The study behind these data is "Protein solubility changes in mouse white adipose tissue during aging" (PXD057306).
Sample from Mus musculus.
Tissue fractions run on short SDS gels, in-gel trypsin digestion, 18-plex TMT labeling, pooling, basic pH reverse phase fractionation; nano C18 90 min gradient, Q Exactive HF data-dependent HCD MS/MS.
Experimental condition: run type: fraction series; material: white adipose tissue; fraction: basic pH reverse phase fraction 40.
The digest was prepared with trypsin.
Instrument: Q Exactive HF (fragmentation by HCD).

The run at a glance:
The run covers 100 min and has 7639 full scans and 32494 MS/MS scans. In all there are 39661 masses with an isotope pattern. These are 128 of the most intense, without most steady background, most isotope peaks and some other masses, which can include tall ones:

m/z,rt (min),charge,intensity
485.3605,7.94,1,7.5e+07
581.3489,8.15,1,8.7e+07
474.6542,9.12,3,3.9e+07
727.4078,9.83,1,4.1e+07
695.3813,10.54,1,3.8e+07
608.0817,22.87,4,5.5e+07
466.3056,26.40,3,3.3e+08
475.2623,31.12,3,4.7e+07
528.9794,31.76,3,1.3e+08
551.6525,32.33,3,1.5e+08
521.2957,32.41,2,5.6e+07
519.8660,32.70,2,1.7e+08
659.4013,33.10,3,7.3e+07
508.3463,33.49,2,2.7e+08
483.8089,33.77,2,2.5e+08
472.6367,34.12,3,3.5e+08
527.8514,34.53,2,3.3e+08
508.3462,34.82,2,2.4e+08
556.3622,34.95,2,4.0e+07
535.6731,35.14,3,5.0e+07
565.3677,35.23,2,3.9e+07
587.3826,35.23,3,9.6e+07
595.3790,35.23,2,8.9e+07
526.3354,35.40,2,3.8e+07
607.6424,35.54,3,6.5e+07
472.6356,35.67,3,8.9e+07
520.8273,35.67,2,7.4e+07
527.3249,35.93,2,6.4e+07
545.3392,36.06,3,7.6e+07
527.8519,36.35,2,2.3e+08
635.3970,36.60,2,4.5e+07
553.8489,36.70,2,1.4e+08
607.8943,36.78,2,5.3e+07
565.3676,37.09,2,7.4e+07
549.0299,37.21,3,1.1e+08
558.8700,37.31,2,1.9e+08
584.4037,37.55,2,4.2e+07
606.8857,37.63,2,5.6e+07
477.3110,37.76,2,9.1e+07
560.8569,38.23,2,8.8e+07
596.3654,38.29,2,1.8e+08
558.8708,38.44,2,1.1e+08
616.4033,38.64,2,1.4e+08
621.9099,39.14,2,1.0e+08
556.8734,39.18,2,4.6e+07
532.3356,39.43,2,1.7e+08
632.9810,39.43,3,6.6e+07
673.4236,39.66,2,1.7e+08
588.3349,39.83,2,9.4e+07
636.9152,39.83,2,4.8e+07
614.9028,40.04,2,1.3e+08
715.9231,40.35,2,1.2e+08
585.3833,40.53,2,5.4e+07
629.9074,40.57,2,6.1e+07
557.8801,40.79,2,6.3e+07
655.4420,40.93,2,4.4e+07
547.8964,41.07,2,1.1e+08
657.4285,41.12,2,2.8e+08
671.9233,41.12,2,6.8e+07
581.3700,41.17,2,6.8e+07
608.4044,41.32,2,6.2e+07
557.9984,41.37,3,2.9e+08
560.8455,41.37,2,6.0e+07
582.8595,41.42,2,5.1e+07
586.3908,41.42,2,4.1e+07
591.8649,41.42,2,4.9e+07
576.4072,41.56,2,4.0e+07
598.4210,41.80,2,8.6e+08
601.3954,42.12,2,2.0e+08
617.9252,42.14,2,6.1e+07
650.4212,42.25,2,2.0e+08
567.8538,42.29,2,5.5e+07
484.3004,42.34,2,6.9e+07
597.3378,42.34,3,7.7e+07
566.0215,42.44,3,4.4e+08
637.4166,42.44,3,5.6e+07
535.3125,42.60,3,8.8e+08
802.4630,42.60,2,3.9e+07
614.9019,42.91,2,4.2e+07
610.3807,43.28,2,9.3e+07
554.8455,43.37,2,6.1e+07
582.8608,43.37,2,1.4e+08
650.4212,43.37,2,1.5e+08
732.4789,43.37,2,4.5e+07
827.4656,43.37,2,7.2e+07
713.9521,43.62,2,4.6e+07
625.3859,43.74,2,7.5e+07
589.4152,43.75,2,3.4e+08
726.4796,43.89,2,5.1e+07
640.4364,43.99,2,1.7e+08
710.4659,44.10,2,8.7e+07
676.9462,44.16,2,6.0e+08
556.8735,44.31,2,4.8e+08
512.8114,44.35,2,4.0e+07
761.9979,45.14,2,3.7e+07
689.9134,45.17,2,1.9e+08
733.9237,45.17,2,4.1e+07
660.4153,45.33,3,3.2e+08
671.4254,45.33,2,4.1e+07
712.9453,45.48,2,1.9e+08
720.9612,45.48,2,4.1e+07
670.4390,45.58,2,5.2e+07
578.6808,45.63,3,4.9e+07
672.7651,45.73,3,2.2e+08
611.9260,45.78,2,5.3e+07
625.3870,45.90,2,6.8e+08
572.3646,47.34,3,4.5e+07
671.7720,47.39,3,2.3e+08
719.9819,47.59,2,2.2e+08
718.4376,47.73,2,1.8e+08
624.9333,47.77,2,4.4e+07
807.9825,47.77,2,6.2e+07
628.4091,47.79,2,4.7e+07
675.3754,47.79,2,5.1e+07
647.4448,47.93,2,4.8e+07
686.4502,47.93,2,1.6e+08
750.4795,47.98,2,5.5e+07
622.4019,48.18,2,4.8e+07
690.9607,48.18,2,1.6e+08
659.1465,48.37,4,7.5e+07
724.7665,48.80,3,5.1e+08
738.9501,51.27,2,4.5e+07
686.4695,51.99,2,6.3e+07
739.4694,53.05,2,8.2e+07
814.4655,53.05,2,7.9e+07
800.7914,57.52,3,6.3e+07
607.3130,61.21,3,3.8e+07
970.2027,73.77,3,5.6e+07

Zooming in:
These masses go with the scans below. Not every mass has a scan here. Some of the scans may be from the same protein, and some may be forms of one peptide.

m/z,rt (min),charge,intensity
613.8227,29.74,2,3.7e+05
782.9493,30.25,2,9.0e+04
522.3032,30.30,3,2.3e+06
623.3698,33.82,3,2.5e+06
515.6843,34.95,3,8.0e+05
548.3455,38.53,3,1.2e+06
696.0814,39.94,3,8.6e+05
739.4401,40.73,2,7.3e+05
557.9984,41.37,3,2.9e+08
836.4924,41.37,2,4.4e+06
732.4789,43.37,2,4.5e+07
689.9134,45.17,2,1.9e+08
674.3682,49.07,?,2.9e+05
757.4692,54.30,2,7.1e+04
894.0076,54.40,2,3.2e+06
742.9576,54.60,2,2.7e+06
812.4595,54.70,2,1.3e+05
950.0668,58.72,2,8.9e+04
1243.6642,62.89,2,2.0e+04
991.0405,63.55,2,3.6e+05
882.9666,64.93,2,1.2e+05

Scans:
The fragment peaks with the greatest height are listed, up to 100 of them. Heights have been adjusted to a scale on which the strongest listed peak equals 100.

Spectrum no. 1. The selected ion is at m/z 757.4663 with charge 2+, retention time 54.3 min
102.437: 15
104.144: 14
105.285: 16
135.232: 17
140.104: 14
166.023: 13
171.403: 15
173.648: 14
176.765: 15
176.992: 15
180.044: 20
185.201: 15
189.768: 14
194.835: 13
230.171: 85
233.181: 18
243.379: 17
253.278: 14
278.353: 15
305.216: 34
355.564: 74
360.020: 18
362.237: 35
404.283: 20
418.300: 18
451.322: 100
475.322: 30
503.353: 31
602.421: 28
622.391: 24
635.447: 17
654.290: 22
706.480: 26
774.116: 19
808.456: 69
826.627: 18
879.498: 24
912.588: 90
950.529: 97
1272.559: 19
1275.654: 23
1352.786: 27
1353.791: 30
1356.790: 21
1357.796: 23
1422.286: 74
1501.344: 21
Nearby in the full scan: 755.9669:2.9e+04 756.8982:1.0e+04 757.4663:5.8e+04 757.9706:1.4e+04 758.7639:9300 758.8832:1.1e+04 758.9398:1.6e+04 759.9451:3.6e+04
Candidates:
1. [TMTpro]-GLFGEAALK[TMTpro] (near certain)
From: GTPase IMAP family member 9 (Gimap9, G3X987)
Fragment matches: 451.322 y1, 950.529 b7, 808.456 b5, 362.237 b1, 305.216 cleaved tag, 475.322 b2, 706.480 y4, 879.498 b6, 622.391 b3, 635.447 y3

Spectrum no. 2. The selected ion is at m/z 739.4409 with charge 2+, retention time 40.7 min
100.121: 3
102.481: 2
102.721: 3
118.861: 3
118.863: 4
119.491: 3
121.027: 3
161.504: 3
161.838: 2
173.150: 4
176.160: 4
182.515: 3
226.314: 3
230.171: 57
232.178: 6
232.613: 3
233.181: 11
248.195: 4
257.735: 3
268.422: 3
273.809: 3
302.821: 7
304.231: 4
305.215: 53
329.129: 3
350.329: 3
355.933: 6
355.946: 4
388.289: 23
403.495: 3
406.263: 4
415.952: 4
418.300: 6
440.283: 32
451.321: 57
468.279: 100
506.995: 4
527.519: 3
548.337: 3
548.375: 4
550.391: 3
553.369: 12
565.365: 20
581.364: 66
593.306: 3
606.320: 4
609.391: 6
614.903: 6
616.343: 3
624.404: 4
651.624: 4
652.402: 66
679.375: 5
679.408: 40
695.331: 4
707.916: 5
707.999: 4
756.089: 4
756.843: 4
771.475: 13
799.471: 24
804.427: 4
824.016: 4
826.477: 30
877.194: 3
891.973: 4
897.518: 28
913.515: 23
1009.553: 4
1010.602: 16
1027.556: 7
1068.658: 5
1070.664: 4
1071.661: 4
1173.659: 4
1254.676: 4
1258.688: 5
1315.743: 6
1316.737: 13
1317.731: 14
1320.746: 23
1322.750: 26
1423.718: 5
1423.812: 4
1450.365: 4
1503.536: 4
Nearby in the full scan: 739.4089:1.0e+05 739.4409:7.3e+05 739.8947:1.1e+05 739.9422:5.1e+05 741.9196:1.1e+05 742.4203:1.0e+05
Candidates:
1. [TMTpro]-YLAFNNK[TMTpro] (near certain)
From: GTPase IMAP family member 9 (Gimap9, G3X987)
Fragment matches: 468.279 b1, 652.402 b3, 581.364 b2, 451.321 y1, 305.215 cleaved tag, 679.408 y3, 440.283 a1, 826.477 y4, 897.518 y5, 799.471 b4, 913.515 b5, 565.365 y2, 1010.602 y6, 771.475 a4, 553.369 a2, 1027.556 b6, 624.404 a3, 1009.553 b6-H2O, 548.337 y2-NH3

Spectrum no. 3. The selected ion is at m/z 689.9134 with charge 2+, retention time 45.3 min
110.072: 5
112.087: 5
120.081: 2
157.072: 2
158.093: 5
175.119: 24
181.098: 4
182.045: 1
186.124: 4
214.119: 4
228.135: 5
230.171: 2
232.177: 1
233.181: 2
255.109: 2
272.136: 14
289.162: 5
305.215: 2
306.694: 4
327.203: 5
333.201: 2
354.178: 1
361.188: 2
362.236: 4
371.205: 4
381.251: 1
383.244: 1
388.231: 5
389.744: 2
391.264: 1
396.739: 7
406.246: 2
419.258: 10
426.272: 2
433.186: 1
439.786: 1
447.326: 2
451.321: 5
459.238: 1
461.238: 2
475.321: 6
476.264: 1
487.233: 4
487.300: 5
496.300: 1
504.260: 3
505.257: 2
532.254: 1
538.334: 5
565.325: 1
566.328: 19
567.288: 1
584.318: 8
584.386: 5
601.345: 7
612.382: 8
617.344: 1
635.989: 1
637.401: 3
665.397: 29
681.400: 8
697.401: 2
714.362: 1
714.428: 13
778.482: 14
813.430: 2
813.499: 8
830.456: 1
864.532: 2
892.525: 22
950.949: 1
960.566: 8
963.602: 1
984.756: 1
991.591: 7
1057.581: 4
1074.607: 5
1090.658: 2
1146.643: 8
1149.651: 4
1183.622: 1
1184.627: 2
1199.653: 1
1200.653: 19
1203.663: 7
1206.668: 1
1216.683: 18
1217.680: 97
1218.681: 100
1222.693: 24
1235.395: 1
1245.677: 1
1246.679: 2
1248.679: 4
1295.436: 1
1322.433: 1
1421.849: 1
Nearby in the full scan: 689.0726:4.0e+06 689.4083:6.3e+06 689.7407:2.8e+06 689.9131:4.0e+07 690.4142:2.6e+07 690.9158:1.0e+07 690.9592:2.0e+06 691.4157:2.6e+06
Candidates:
1. [TMTpro]-NFVINVVNR (near certain)
From: Collagen alpha-2(VI) chain (Col6a2, Q02788)
Fragment matches: 665.397 b3, 175.119 y1, 892.525 b5, 566.328 b2, 272.136 y2-NH3, 778.482 b4, 714.428 y6, 419.258 b1, 813.499 y7, 960.566 y8, 681.400 precursor-NH3++, 584.318 y5-NH3, 991.591 b6, 601.345 y5, 158.093 y1-NH3, 112.087 R-NH3 immonium, 388.231 y3, 327.203 VIN internal, 289.162 y2, 538.334 a2, 487.300 y4, 371.205 y3-NH3, 637.401 a3, 305.215 cleaved tag, 864.532 a5, 697.401 y6-NH3, 1090.658 b7, 426.272 VINV internal, 120.081 F immonium, 963.602 a6, 391.264 a1

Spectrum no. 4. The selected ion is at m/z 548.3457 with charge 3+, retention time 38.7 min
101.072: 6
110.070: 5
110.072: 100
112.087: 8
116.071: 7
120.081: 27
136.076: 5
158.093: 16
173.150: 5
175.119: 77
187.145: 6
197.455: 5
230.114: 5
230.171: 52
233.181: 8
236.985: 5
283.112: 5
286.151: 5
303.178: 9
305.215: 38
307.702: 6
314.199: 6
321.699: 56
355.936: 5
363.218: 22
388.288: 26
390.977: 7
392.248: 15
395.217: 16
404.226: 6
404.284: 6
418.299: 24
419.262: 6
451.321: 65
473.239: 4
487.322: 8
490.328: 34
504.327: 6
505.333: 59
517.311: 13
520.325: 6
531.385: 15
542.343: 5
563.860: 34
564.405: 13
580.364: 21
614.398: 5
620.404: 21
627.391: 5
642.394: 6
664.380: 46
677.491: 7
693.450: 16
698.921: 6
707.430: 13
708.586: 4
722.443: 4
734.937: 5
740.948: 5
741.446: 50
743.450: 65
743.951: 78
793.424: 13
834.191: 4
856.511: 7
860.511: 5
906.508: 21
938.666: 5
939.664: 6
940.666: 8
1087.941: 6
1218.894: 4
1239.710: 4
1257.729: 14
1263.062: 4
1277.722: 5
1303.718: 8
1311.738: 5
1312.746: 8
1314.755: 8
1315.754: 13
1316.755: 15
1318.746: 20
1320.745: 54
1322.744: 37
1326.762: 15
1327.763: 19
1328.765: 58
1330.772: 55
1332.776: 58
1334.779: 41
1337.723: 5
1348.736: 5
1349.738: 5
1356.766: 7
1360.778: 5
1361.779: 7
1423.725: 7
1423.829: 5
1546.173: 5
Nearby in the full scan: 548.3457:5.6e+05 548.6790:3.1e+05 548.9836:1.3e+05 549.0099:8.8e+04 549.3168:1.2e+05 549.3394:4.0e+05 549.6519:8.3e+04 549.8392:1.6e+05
Candidates:
1. [TMTpro]-K[TMTpro]LEFITQR (near certain)
From: Macrophage colony-stimulating factor 1 receptor (Csf1r, P09581)
Fragment matches: 175.119 y1, 664.380 y5, 305.215 cleaved tag, 563.860 b4++, 490.328 b3++, 120.081 F immonium, 906.508 y7, 620.404 b5++, 158.093 y1-NH3, 517.311 y4, 793.424 y6, 303.178 y2, 112.087 R-NH3 immonium, 404.226 y3, 101.072 Q immonium, 286.151 y2-NH3, 542.343 precursor-H2O+++

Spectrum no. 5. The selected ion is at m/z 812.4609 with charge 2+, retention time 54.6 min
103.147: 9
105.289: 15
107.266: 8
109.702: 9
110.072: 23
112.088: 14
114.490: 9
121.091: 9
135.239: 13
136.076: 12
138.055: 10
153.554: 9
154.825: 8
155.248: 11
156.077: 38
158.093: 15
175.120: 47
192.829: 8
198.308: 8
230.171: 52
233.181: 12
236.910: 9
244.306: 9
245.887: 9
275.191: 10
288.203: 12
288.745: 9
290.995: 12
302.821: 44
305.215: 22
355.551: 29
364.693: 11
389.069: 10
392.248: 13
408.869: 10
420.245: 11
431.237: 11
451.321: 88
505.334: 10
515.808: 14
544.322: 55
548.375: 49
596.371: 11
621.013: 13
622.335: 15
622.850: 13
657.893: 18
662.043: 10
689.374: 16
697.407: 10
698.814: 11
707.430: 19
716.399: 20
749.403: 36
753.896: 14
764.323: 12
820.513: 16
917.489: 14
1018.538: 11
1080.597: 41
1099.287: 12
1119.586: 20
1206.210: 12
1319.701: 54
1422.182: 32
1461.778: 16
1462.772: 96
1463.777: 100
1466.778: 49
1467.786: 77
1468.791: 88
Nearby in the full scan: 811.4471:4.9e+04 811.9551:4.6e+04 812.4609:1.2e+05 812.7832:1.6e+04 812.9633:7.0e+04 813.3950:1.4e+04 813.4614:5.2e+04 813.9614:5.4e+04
Candidates:
1. [TMTpro]-SLTTIMELQQR (near certain)
From: Uveal autoantigen with coiled-coil domains and ankyrin repeats (Uaca, Q8CGB3)
Fragment matches: 544.322 y4, 175.120 y1, 1080.597 b7, 305.215 cleaved tag, 1119.586 y9, 707.430 b4, 820.513 b5, 158.093 y1-NH3, 112.088 R-NH3 immonium, 917.489 y7, 392.248 b1, 1018.538 y8, 431.237 y3, 505.334 b2

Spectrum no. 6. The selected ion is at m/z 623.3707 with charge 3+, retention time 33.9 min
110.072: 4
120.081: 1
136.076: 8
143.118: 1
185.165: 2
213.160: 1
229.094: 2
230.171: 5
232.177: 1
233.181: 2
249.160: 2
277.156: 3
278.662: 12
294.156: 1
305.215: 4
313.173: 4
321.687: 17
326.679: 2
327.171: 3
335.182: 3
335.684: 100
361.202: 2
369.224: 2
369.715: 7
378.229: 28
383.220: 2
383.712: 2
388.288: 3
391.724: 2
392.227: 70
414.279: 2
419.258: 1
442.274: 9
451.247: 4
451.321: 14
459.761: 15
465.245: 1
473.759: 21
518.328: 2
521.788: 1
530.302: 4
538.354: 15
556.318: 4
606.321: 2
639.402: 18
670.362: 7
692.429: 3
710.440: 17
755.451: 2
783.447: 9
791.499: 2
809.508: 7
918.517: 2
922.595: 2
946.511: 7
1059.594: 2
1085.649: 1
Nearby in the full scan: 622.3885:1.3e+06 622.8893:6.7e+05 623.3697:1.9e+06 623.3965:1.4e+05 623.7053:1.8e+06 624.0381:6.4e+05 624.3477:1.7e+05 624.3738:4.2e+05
Candidates:
1. [TMTpro]-HNNLYLVATSK[TMTpro] (near certain)
From: AP-1 complex subunit mu-1 (Ap1m1, P35585)
Fragment matches: 335.684 b3++, 392.227 b4++, 473.759 b5++, 639.402 y3, 710.440 y4, 538.354 y2, 451.321 y1, 278.662 b2++, 442.274 b1, 783.447 b4, 136.076 Y immonium, 809.508 y5, 670.362 b3, 946.511 b5, 110.072 H immonium, 305.215 cleaved tag, 530.302 b6++, 556.318 b2, 692.429 y4-H2O, 327.171 b3-NH3++, 277.156 LY internal, 922.595 y6, 755.451 a4, 414.279 a1, 249.160 LY-CO internal, 1059.594 b6, 383.220 b4-H2O++, 185.165 LV-CO internal, 326.679 b3-H2O++, 229.094 NN internal, 791.499 y5-H2O, 383.712 b4-NH3++, 918.517 a5, 465.245 b5-NH3++, 213.160 LV internal, 521.788 b6-NH3++, 1085.649 y7

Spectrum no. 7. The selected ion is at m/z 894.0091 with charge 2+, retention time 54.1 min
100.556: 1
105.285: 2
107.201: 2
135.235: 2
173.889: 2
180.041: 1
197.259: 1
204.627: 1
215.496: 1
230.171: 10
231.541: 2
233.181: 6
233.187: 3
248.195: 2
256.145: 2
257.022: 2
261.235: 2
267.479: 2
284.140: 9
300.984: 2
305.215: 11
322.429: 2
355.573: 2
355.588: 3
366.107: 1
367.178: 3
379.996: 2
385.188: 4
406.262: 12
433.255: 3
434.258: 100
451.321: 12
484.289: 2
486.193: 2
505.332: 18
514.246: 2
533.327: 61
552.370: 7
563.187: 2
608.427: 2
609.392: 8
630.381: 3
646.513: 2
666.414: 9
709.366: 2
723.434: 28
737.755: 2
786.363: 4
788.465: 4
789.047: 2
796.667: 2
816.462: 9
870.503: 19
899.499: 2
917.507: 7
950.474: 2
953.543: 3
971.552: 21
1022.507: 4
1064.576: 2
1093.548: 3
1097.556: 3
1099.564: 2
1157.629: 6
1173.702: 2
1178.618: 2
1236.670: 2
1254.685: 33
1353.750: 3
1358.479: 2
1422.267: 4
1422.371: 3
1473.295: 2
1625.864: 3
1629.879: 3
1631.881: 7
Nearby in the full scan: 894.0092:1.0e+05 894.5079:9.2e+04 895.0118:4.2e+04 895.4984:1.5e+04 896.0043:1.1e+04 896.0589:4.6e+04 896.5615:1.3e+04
Candidates:
1. [TMTpro]-EVPWTFGGGTK[TMTpro] (near certain)
From: Ig kappa chain V-III region PC 2880/PC 1229 (P01654)
Fragment matches: 434.258 b1, 533.327 b2, 1254.685 y9, 723.434 y5, 971.552 y7, 870.503 y6, 505.332 a2, 406.262 a1, 451.321 y1, 305.215 cleaved tag, 666.414 y4, 284.140 PW internal, 816.462 b4, 609.392 y3, 917.507 b5, 552.370 y2, 1157.629 y8, 788.465 a4, 385.188 PWT internal, 367.178 PWT-H2O internal, 953.543 y7-H2O, 630.381 b3, 1353.750 y10, 899.499 b5-H2O, 256.145 PW-CO internal, 1178.618 b8, 1236.670 y9-H2O, 1064.576 b6

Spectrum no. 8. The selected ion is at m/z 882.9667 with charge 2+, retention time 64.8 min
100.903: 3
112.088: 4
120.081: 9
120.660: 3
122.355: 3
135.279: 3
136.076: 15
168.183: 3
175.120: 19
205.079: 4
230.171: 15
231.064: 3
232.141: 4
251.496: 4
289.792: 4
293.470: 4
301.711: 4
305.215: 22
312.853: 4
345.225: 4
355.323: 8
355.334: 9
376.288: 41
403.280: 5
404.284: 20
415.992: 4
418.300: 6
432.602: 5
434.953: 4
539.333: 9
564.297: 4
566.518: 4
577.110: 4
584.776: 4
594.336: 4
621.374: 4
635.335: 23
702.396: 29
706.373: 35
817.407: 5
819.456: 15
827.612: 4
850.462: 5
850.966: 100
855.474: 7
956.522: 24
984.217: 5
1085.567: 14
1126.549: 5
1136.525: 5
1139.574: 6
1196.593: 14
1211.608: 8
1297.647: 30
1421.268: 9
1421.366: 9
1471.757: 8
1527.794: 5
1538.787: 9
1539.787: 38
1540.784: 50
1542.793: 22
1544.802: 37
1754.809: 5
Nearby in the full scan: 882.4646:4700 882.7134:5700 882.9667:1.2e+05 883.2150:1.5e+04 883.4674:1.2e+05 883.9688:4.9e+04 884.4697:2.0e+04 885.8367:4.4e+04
Candidates:
1. [TMTpro]-VM[Oxidation]EETFSYLLGR (near certain)
From: Arginase-1 (Arg1, Q61176)
Fragment matches: 850.966 precursor-CH4SO++, 376.288 a1, 1297.647 y11-CH4SO, 956.522 y8, 305.215 cleaved tag, 404.284 b1, 175.120 y1, 136.076 Y immonium, 1085.567 y9, 1196.593 y10-H2O, 120.081 F immonium, 855.474 y7, 1126.549 b7-H2O, 345.225 y3, 621.374 y5, 232.141 y2, 112.088 R-NH3 immonium

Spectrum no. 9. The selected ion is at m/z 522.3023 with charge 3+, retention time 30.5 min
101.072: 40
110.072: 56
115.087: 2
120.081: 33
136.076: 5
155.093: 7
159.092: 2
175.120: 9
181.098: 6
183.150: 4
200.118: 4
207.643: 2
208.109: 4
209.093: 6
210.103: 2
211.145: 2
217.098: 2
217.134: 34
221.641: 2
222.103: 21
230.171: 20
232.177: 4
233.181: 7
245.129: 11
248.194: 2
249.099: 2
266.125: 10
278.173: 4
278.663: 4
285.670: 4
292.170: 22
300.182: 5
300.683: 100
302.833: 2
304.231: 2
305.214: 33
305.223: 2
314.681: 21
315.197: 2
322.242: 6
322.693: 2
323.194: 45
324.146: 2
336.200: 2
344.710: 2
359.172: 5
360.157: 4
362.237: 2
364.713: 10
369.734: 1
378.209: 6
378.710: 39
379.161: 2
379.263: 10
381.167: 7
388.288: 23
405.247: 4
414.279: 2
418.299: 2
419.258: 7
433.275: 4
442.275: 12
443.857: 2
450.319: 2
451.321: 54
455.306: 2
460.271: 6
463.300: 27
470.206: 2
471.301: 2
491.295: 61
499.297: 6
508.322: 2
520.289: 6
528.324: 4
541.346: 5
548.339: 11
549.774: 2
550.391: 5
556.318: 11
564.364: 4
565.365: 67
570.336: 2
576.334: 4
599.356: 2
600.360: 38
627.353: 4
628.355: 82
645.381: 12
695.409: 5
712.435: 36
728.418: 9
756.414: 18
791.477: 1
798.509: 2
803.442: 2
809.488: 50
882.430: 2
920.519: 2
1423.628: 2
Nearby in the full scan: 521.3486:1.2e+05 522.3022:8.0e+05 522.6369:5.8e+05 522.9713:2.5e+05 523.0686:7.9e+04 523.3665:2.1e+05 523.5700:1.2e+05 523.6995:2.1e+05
Candidates:
1. [TMTpro]-WHQPFNK[TMTpro] (near certain)
From: Leukocyte elastase inhibitor (Serpinb9, O08797)
Fragment matches: 628.355 b2, 565.365 y2, 491.295 b1, 110.072 H immonium, 451.321 y1, 809.488 y4, 101.072 Q immonium, 378.710 b3++, 600.360 a2, 712.435 y3, 217.134 PF-CO internal, 305.214 cleaved tag, 120.081 F immonium, 463.300 a1, 314.681 b2++, 756.414 b3, 548.339 y2-NH3, 245.129 PF internal, 266.125 HQ internal, 728.418 a3, 695.409 y3-NH3, 359.172 PFN internal, 405.247 y4++, 159.092 W immonium, 920.519 y5-NH3, 791.477 y4-H2O

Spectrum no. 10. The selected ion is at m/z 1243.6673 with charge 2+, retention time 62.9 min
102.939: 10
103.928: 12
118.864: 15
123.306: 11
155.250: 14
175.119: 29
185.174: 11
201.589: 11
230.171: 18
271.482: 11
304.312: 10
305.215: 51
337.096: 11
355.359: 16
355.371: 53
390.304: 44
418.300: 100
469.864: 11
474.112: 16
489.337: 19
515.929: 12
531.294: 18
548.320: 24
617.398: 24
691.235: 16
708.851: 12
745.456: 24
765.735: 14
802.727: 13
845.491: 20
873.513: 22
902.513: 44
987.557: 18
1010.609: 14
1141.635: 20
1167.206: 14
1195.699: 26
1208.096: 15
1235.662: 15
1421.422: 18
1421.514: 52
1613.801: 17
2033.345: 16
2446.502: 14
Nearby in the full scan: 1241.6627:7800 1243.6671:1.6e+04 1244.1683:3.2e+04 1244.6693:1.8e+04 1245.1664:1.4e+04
Candidates:
1. [TMTpro]-LAQQQGGPGWGAEGPSLPLYR (near certain)
From: BLOC-2 complex member HPS6 (Hps6, Q8BLY7)
Fragment matches: 418.300 b1, 305.215 cleaved tag, 390.304 a1, 902.513 y8, 175.119 y1, 548.320 y4, 745.456 b4, 617.398 b3, 873.513 b5, 845.491 y7, 1141.635 b9, 489.337 b2, 531.294 y4-NH3, 987.557 b7, 1613.801 y16

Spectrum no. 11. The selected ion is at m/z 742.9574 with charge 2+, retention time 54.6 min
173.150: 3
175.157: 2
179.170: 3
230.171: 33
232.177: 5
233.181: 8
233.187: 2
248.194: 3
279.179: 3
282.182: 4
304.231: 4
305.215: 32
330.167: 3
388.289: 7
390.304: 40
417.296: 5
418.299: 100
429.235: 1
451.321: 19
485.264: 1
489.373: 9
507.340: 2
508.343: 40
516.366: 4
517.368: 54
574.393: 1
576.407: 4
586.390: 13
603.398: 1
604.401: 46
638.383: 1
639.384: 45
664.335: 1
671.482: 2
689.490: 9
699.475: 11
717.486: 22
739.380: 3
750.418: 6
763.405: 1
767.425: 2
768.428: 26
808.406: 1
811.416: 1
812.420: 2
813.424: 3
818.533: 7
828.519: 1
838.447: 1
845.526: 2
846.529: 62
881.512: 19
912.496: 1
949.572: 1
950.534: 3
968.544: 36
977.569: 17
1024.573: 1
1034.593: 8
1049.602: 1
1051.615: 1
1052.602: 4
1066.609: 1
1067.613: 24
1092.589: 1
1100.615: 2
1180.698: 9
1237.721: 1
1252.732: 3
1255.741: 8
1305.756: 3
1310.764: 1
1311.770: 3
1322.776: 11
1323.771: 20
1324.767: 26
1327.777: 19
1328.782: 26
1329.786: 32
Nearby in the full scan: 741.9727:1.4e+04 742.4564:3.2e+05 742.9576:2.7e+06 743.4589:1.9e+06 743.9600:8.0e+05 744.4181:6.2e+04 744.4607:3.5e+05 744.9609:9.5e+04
Candidates:
1. [TMTpro]-LVSLEMGK[TMTpro] (near certain)
From: Alpha-aminoadipic semialdehyde dehydrogenase (Aldh7a1, Q9DBF1)
Fragment matches: 418.299 b1, 846.529 b5, 517.368 b2, 604.401 b3, 639.384 y3, 390.304 a1, 508.343 y2, 968.544 y6, 305.215 cleaved tag, 768.428 y4, 1067.613 y7, 717.486 b4, 881.512 y5, 451.321 y1, 977.569 b6, 586.390 b3-H2O, 699.475 b4-H2O, 689.490 a4, 489.373 a2, 1034.593 b7, 818.533 a5, 750.418 y4-H2O, 576.407 a3, 950.534 y6-H2O, 330.167 SLE internal, 949.572 a6, 828.519 b5-H2O, 429.235 VSLE internal, 1049.602 y7-H2O

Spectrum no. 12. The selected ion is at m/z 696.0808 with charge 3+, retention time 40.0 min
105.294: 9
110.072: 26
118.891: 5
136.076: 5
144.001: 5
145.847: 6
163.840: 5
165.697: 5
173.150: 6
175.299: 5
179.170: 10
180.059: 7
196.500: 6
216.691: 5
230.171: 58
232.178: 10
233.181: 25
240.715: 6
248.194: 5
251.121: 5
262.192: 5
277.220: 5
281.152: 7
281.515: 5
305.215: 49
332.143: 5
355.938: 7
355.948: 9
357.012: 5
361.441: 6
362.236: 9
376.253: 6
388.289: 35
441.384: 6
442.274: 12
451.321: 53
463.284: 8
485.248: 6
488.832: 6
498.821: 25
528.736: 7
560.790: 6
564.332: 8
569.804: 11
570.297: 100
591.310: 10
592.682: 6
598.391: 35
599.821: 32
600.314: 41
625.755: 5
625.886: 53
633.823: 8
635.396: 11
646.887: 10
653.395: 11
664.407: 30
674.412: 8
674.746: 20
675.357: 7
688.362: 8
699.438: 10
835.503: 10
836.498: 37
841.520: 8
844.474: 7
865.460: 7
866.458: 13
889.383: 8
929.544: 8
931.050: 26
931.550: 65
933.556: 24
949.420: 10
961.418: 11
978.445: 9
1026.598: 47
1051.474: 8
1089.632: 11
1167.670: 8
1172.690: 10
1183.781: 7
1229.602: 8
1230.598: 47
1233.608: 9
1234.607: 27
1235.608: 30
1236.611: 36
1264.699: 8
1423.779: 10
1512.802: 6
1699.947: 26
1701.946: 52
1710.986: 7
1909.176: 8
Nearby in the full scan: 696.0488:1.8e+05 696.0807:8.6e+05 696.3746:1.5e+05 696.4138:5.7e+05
Candidates:
1. [TMTpro]-GTTK[TMTpro]PM[Oxidation]FTFK[TMTpro] (very likely)
From: Synaptopodin-2 (Synpo2, Q91YE8)
Fragment matches: 451.321 y1, 305.215 cleaved tag, 1026.598 y6-CH4SO, 598.391 y2, 498.821 b4++, 674.746 precursor-CH4SO+++, 699.438 y3, 362.236 b1, 463.284 b2, 564.332 b3, 929.544 y5-CH4SO

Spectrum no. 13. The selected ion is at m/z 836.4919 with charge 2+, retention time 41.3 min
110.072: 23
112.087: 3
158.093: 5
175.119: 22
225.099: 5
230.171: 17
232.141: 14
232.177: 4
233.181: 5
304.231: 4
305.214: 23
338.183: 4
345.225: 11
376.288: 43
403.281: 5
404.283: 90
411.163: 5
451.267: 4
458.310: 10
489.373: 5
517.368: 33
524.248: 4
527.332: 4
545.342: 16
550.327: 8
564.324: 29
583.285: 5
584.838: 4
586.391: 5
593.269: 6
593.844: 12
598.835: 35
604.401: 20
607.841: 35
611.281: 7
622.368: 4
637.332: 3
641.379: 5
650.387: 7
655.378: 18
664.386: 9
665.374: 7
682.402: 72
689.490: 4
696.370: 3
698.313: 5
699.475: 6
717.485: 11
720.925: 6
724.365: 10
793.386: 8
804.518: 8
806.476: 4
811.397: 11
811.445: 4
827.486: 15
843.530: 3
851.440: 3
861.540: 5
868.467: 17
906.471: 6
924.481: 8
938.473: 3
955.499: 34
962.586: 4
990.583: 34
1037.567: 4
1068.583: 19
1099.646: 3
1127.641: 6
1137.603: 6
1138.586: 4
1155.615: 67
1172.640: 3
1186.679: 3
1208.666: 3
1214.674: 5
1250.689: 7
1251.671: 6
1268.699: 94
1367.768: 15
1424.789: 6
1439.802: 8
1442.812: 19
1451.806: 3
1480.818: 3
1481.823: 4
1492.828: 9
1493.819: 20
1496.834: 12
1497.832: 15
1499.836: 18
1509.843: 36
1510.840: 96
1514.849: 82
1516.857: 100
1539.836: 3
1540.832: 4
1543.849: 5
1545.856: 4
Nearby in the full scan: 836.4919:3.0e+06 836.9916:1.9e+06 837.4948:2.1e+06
Candidates:
1. [TMTpro]-VISLSGEHSIIGR (near certain)
From: Superoxide dismutase [Cu-Zn] (Sod1, P08228)
Fragment matches: 1268.699 y12, 404.283 b1, 682.402 y6, 1155.615 y11, 376.288 a1, 598.835 b9-H2O++, 607.841 b9++, 990.583 b7, 955.499 y9, 517.368 b2, 564.324 b8++, 110.072 H immonium, 305.214 cleaved tag, 175.119 y1, 604.401 b3, 1068.583 y10, 655.378 b10-H2O++, 868.467 y8, 545.342 y5, 827.486 precursor-H2O++, 232.141 y2, 345.225 y3, 717.485 b4, 458.310 y4, 664.386 b10++, 804.518 b5, 1250.689 y12-H2O, 665.374 y6-NH3, 1137.603 y11-H2O, 1127.641 b8, 720.925 b11++, 699.475 b4-H2O, 1251.671 y12-NH3, 225.099 HS internal, 586.391 b3-H2O, 1214.674 b9, 411.163 SGEH internal, 158.093 y1-NH3, 489.373 a2, 861.540 b6, 689.490 a4, 527.332 y5-H2O, 338.183 HSI internal, 1138.586 y11-NH3, 962.586 a7, 451.267 HSII internal, 811.445 y7, 112.087 R-NH3 immonium, 1099.646 a8, 1186.679 a9, 843.530 b6-H2O, 938.473 y9-NH3, 851.440 y8-NH3

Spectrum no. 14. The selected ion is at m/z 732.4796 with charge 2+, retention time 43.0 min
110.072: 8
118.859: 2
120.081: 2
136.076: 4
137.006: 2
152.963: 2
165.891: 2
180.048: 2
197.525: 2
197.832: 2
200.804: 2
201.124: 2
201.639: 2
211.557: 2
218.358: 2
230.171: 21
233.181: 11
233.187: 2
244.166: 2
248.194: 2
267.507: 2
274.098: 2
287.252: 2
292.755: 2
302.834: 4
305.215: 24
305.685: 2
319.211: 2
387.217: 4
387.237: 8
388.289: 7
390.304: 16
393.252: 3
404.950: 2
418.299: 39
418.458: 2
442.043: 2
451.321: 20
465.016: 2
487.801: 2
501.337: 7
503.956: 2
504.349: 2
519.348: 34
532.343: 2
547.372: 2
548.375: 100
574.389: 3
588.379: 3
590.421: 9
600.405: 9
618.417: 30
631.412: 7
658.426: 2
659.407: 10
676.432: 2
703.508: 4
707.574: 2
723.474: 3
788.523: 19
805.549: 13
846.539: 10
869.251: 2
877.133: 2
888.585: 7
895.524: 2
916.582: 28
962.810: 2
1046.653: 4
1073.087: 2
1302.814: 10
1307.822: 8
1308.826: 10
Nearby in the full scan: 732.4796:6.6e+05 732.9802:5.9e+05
Candidates:
1. [TMTpro]-LTVLGQPK[TMTpro] (near certain)
From: Anti-human Langerin 2G3 lambda chain (G0YP42)
Fragment matches: 548.375 y2, 418.299 b1, 519.348 b2, 618.417 b3, 916.582 b6, 305.215 cleaved tag, 451.321 y1, 788.523 b5, 390.304 a1, 846.539 y5, 659.407 y3-NH3, 590.421 a3, 600.405 b3-H2O, 888.585 a6, 501.337 b2-H2O, 1046.653 y7, 723.474 precursor-H2O++, 658.426 y3-H2O, 201.124 TV internal, 676.432 y3

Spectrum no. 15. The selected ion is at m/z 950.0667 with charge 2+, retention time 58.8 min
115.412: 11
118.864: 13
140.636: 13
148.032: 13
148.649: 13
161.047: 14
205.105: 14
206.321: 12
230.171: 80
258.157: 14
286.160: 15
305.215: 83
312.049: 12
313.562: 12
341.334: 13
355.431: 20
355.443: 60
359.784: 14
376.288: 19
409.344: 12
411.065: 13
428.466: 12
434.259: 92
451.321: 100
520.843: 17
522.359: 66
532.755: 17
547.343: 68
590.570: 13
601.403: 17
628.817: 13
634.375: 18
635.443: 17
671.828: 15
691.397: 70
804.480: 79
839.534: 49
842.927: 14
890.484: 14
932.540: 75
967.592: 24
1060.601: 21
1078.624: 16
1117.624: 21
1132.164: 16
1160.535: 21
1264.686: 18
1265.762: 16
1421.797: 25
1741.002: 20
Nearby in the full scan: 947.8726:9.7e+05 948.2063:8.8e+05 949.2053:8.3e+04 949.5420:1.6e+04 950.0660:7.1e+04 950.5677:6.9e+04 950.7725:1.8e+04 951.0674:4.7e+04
Candidates:
1. [TMTpro]-ELSGIQQGFLAK[TMTpro] (near certain)
From: BAG family molecular chaperone regulator 1 (Bag1, Q60739)
Fragment matches: 451.321 y1, 434.259 b1, 305.215 cleaved tag, 804.480 b5, 932.540 b6, 691.397 b4, 547.343 b2, 522.359 y2, 839.534 y5, 967.592 y6, 1117.624 b8, 1060.601 b7, 634.375 b3, 1264.686 b9, 635.443 y3, 1265.762 y9, 1078.624 y7-NH3

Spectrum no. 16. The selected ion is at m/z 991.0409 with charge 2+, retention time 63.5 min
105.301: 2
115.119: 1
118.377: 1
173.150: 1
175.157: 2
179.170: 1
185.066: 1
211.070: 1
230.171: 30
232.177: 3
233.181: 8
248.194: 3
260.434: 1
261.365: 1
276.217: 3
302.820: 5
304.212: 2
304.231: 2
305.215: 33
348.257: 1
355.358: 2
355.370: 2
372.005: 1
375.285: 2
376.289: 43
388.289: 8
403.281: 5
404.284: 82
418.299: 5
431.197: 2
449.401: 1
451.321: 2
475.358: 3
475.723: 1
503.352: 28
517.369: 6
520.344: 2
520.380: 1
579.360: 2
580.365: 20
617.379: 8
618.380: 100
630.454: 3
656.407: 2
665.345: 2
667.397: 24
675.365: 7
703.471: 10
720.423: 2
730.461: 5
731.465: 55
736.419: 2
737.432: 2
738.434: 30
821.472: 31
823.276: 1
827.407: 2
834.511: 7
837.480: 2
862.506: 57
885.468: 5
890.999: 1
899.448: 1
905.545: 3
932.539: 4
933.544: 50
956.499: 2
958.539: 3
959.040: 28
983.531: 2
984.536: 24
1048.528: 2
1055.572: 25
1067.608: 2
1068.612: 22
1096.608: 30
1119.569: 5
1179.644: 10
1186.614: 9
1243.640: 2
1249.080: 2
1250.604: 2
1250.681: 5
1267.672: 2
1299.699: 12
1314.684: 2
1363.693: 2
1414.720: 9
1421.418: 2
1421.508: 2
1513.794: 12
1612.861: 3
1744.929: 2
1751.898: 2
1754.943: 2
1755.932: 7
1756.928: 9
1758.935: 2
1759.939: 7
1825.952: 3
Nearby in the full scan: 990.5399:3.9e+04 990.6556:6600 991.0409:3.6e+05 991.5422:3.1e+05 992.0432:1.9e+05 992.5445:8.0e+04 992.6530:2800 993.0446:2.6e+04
Candidates:
1. [TMTpro]-VVDLMAYM[Oxidation]ASK[TMTpro]E (near certain)
From: Glyceraldehyde-3-phosphate dehydrogenase (Gapdh, P16858)
Fragment matches: 618.380 b3, 404.284 b1, 862.506 b5, 731.465 b4, 933.544 b6, 376.289 a1, 305.215 cleaved tag, 821.472 y5-CH4SO, 738.434 y4, 1096.608 b7, 959.040 precursor-CH4SO++, 503.352 b2, 1055.572 y7-CH4SO, 667.397 y3, 984.536 y6-CH4SO, 1068.612 a7, 580.365 y2, 1513.794 y11-CH4SO, 1299.699 y9-CH4SO, 1179.644 b8-CH4SO, 703.471 a4, 1186.614 y8-CH4SO, 1414.720 y10-CH4SO, 834.511 a5, 1250.681 b9-CH4SO, 885.468 y5, 1119.569 y7, 905.545 a6, 475.358 a2, 1363.693 y9, 431.197 DLMA internal, 1048.528 y6, 1243.640 b8, 1250.604 y8, 520.344 SK[TMTpro] internal, 720.423 y4-H2O, 1314.684 b9

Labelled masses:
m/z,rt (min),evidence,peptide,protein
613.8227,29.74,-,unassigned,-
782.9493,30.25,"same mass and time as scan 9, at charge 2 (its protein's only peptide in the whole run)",[TMTpro]-WHQPFNK[TMTpro],Serpinb9 (rests on one peptide)
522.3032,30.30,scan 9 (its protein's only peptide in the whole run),[TMTpro]-WHQPFNK[TMTpro],Serpinb9 (rests on one peptide)
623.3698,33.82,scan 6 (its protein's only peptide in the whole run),[TMTpro]-HNNLYLVATSK[TMTpro],Ap1m1 (rests on one peptide)
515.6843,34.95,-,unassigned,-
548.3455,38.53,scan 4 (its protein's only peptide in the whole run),[TMTpro]-K[TMTpro]LEFITQR,Csf1r (rests on one peptide)
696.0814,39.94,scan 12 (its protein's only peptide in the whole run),[TMTpro]-GTTK[TMTpro]PM[Oxidation]FTFK[TMTpro],Synpo2 (rests on one peptide)
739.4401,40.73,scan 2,[TMTpro]-YLAFNNK[TMTpro],Gimap9
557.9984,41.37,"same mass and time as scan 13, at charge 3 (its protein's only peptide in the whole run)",[TMTpro]-VISLSGEHSIIGR,Sod1 (rests on one peptide)
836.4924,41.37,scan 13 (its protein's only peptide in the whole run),[TMTpro]-VISLSGEHSIIGR,Sod1 (rests on one peptide)
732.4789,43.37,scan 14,[TMTpro]-LTVLGQPK[TMTpro],Anti-human Langerin 2G3 lambda chain (G0YP42)
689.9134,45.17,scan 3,[TMTpro]-NFVINVVNR,Col6a2
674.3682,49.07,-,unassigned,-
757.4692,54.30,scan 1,[TMTpro]-GLFGEAALK[TMTpro],Gimap9
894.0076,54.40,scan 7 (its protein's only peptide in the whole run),[TMTpro]-EVPWTFGGGTK[TMTpro],Ig kappa chain V-III region PC 2880/PC 1229 (P01654) (rests on one peptide)
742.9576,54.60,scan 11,[TMTpro]-LVSLEMGK[TMTpro],Aldh7a1
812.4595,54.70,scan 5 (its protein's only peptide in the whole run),[TMTpro]-SLTTIMELQQR,Uaca (rests on one peptide)
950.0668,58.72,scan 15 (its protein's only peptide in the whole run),[TMTpro]-ELSGIQQGFLAK[TMTpro],Bag1 (rests on one peptide)
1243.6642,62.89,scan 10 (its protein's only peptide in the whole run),[TMTpro]-LAQQQGGPGWGAEGPSLPLYR,Hps6 (rests on one peptide)
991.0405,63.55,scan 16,[TMTpro]-VVDLMAYM[Oxidation]ASK[TMTpro]E,Gapdh
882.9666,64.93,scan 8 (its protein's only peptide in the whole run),[TMTpro]-VM[Oxidation]EETFSYLLGR,Arg1 (rests on one peptide)

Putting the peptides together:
- Scans 1 and 2: 2 peptides of GTPase IMAP family member 9 (Gimap9, G3X987). These scans cover residues 117-125 and 164-170 of its 291 residues.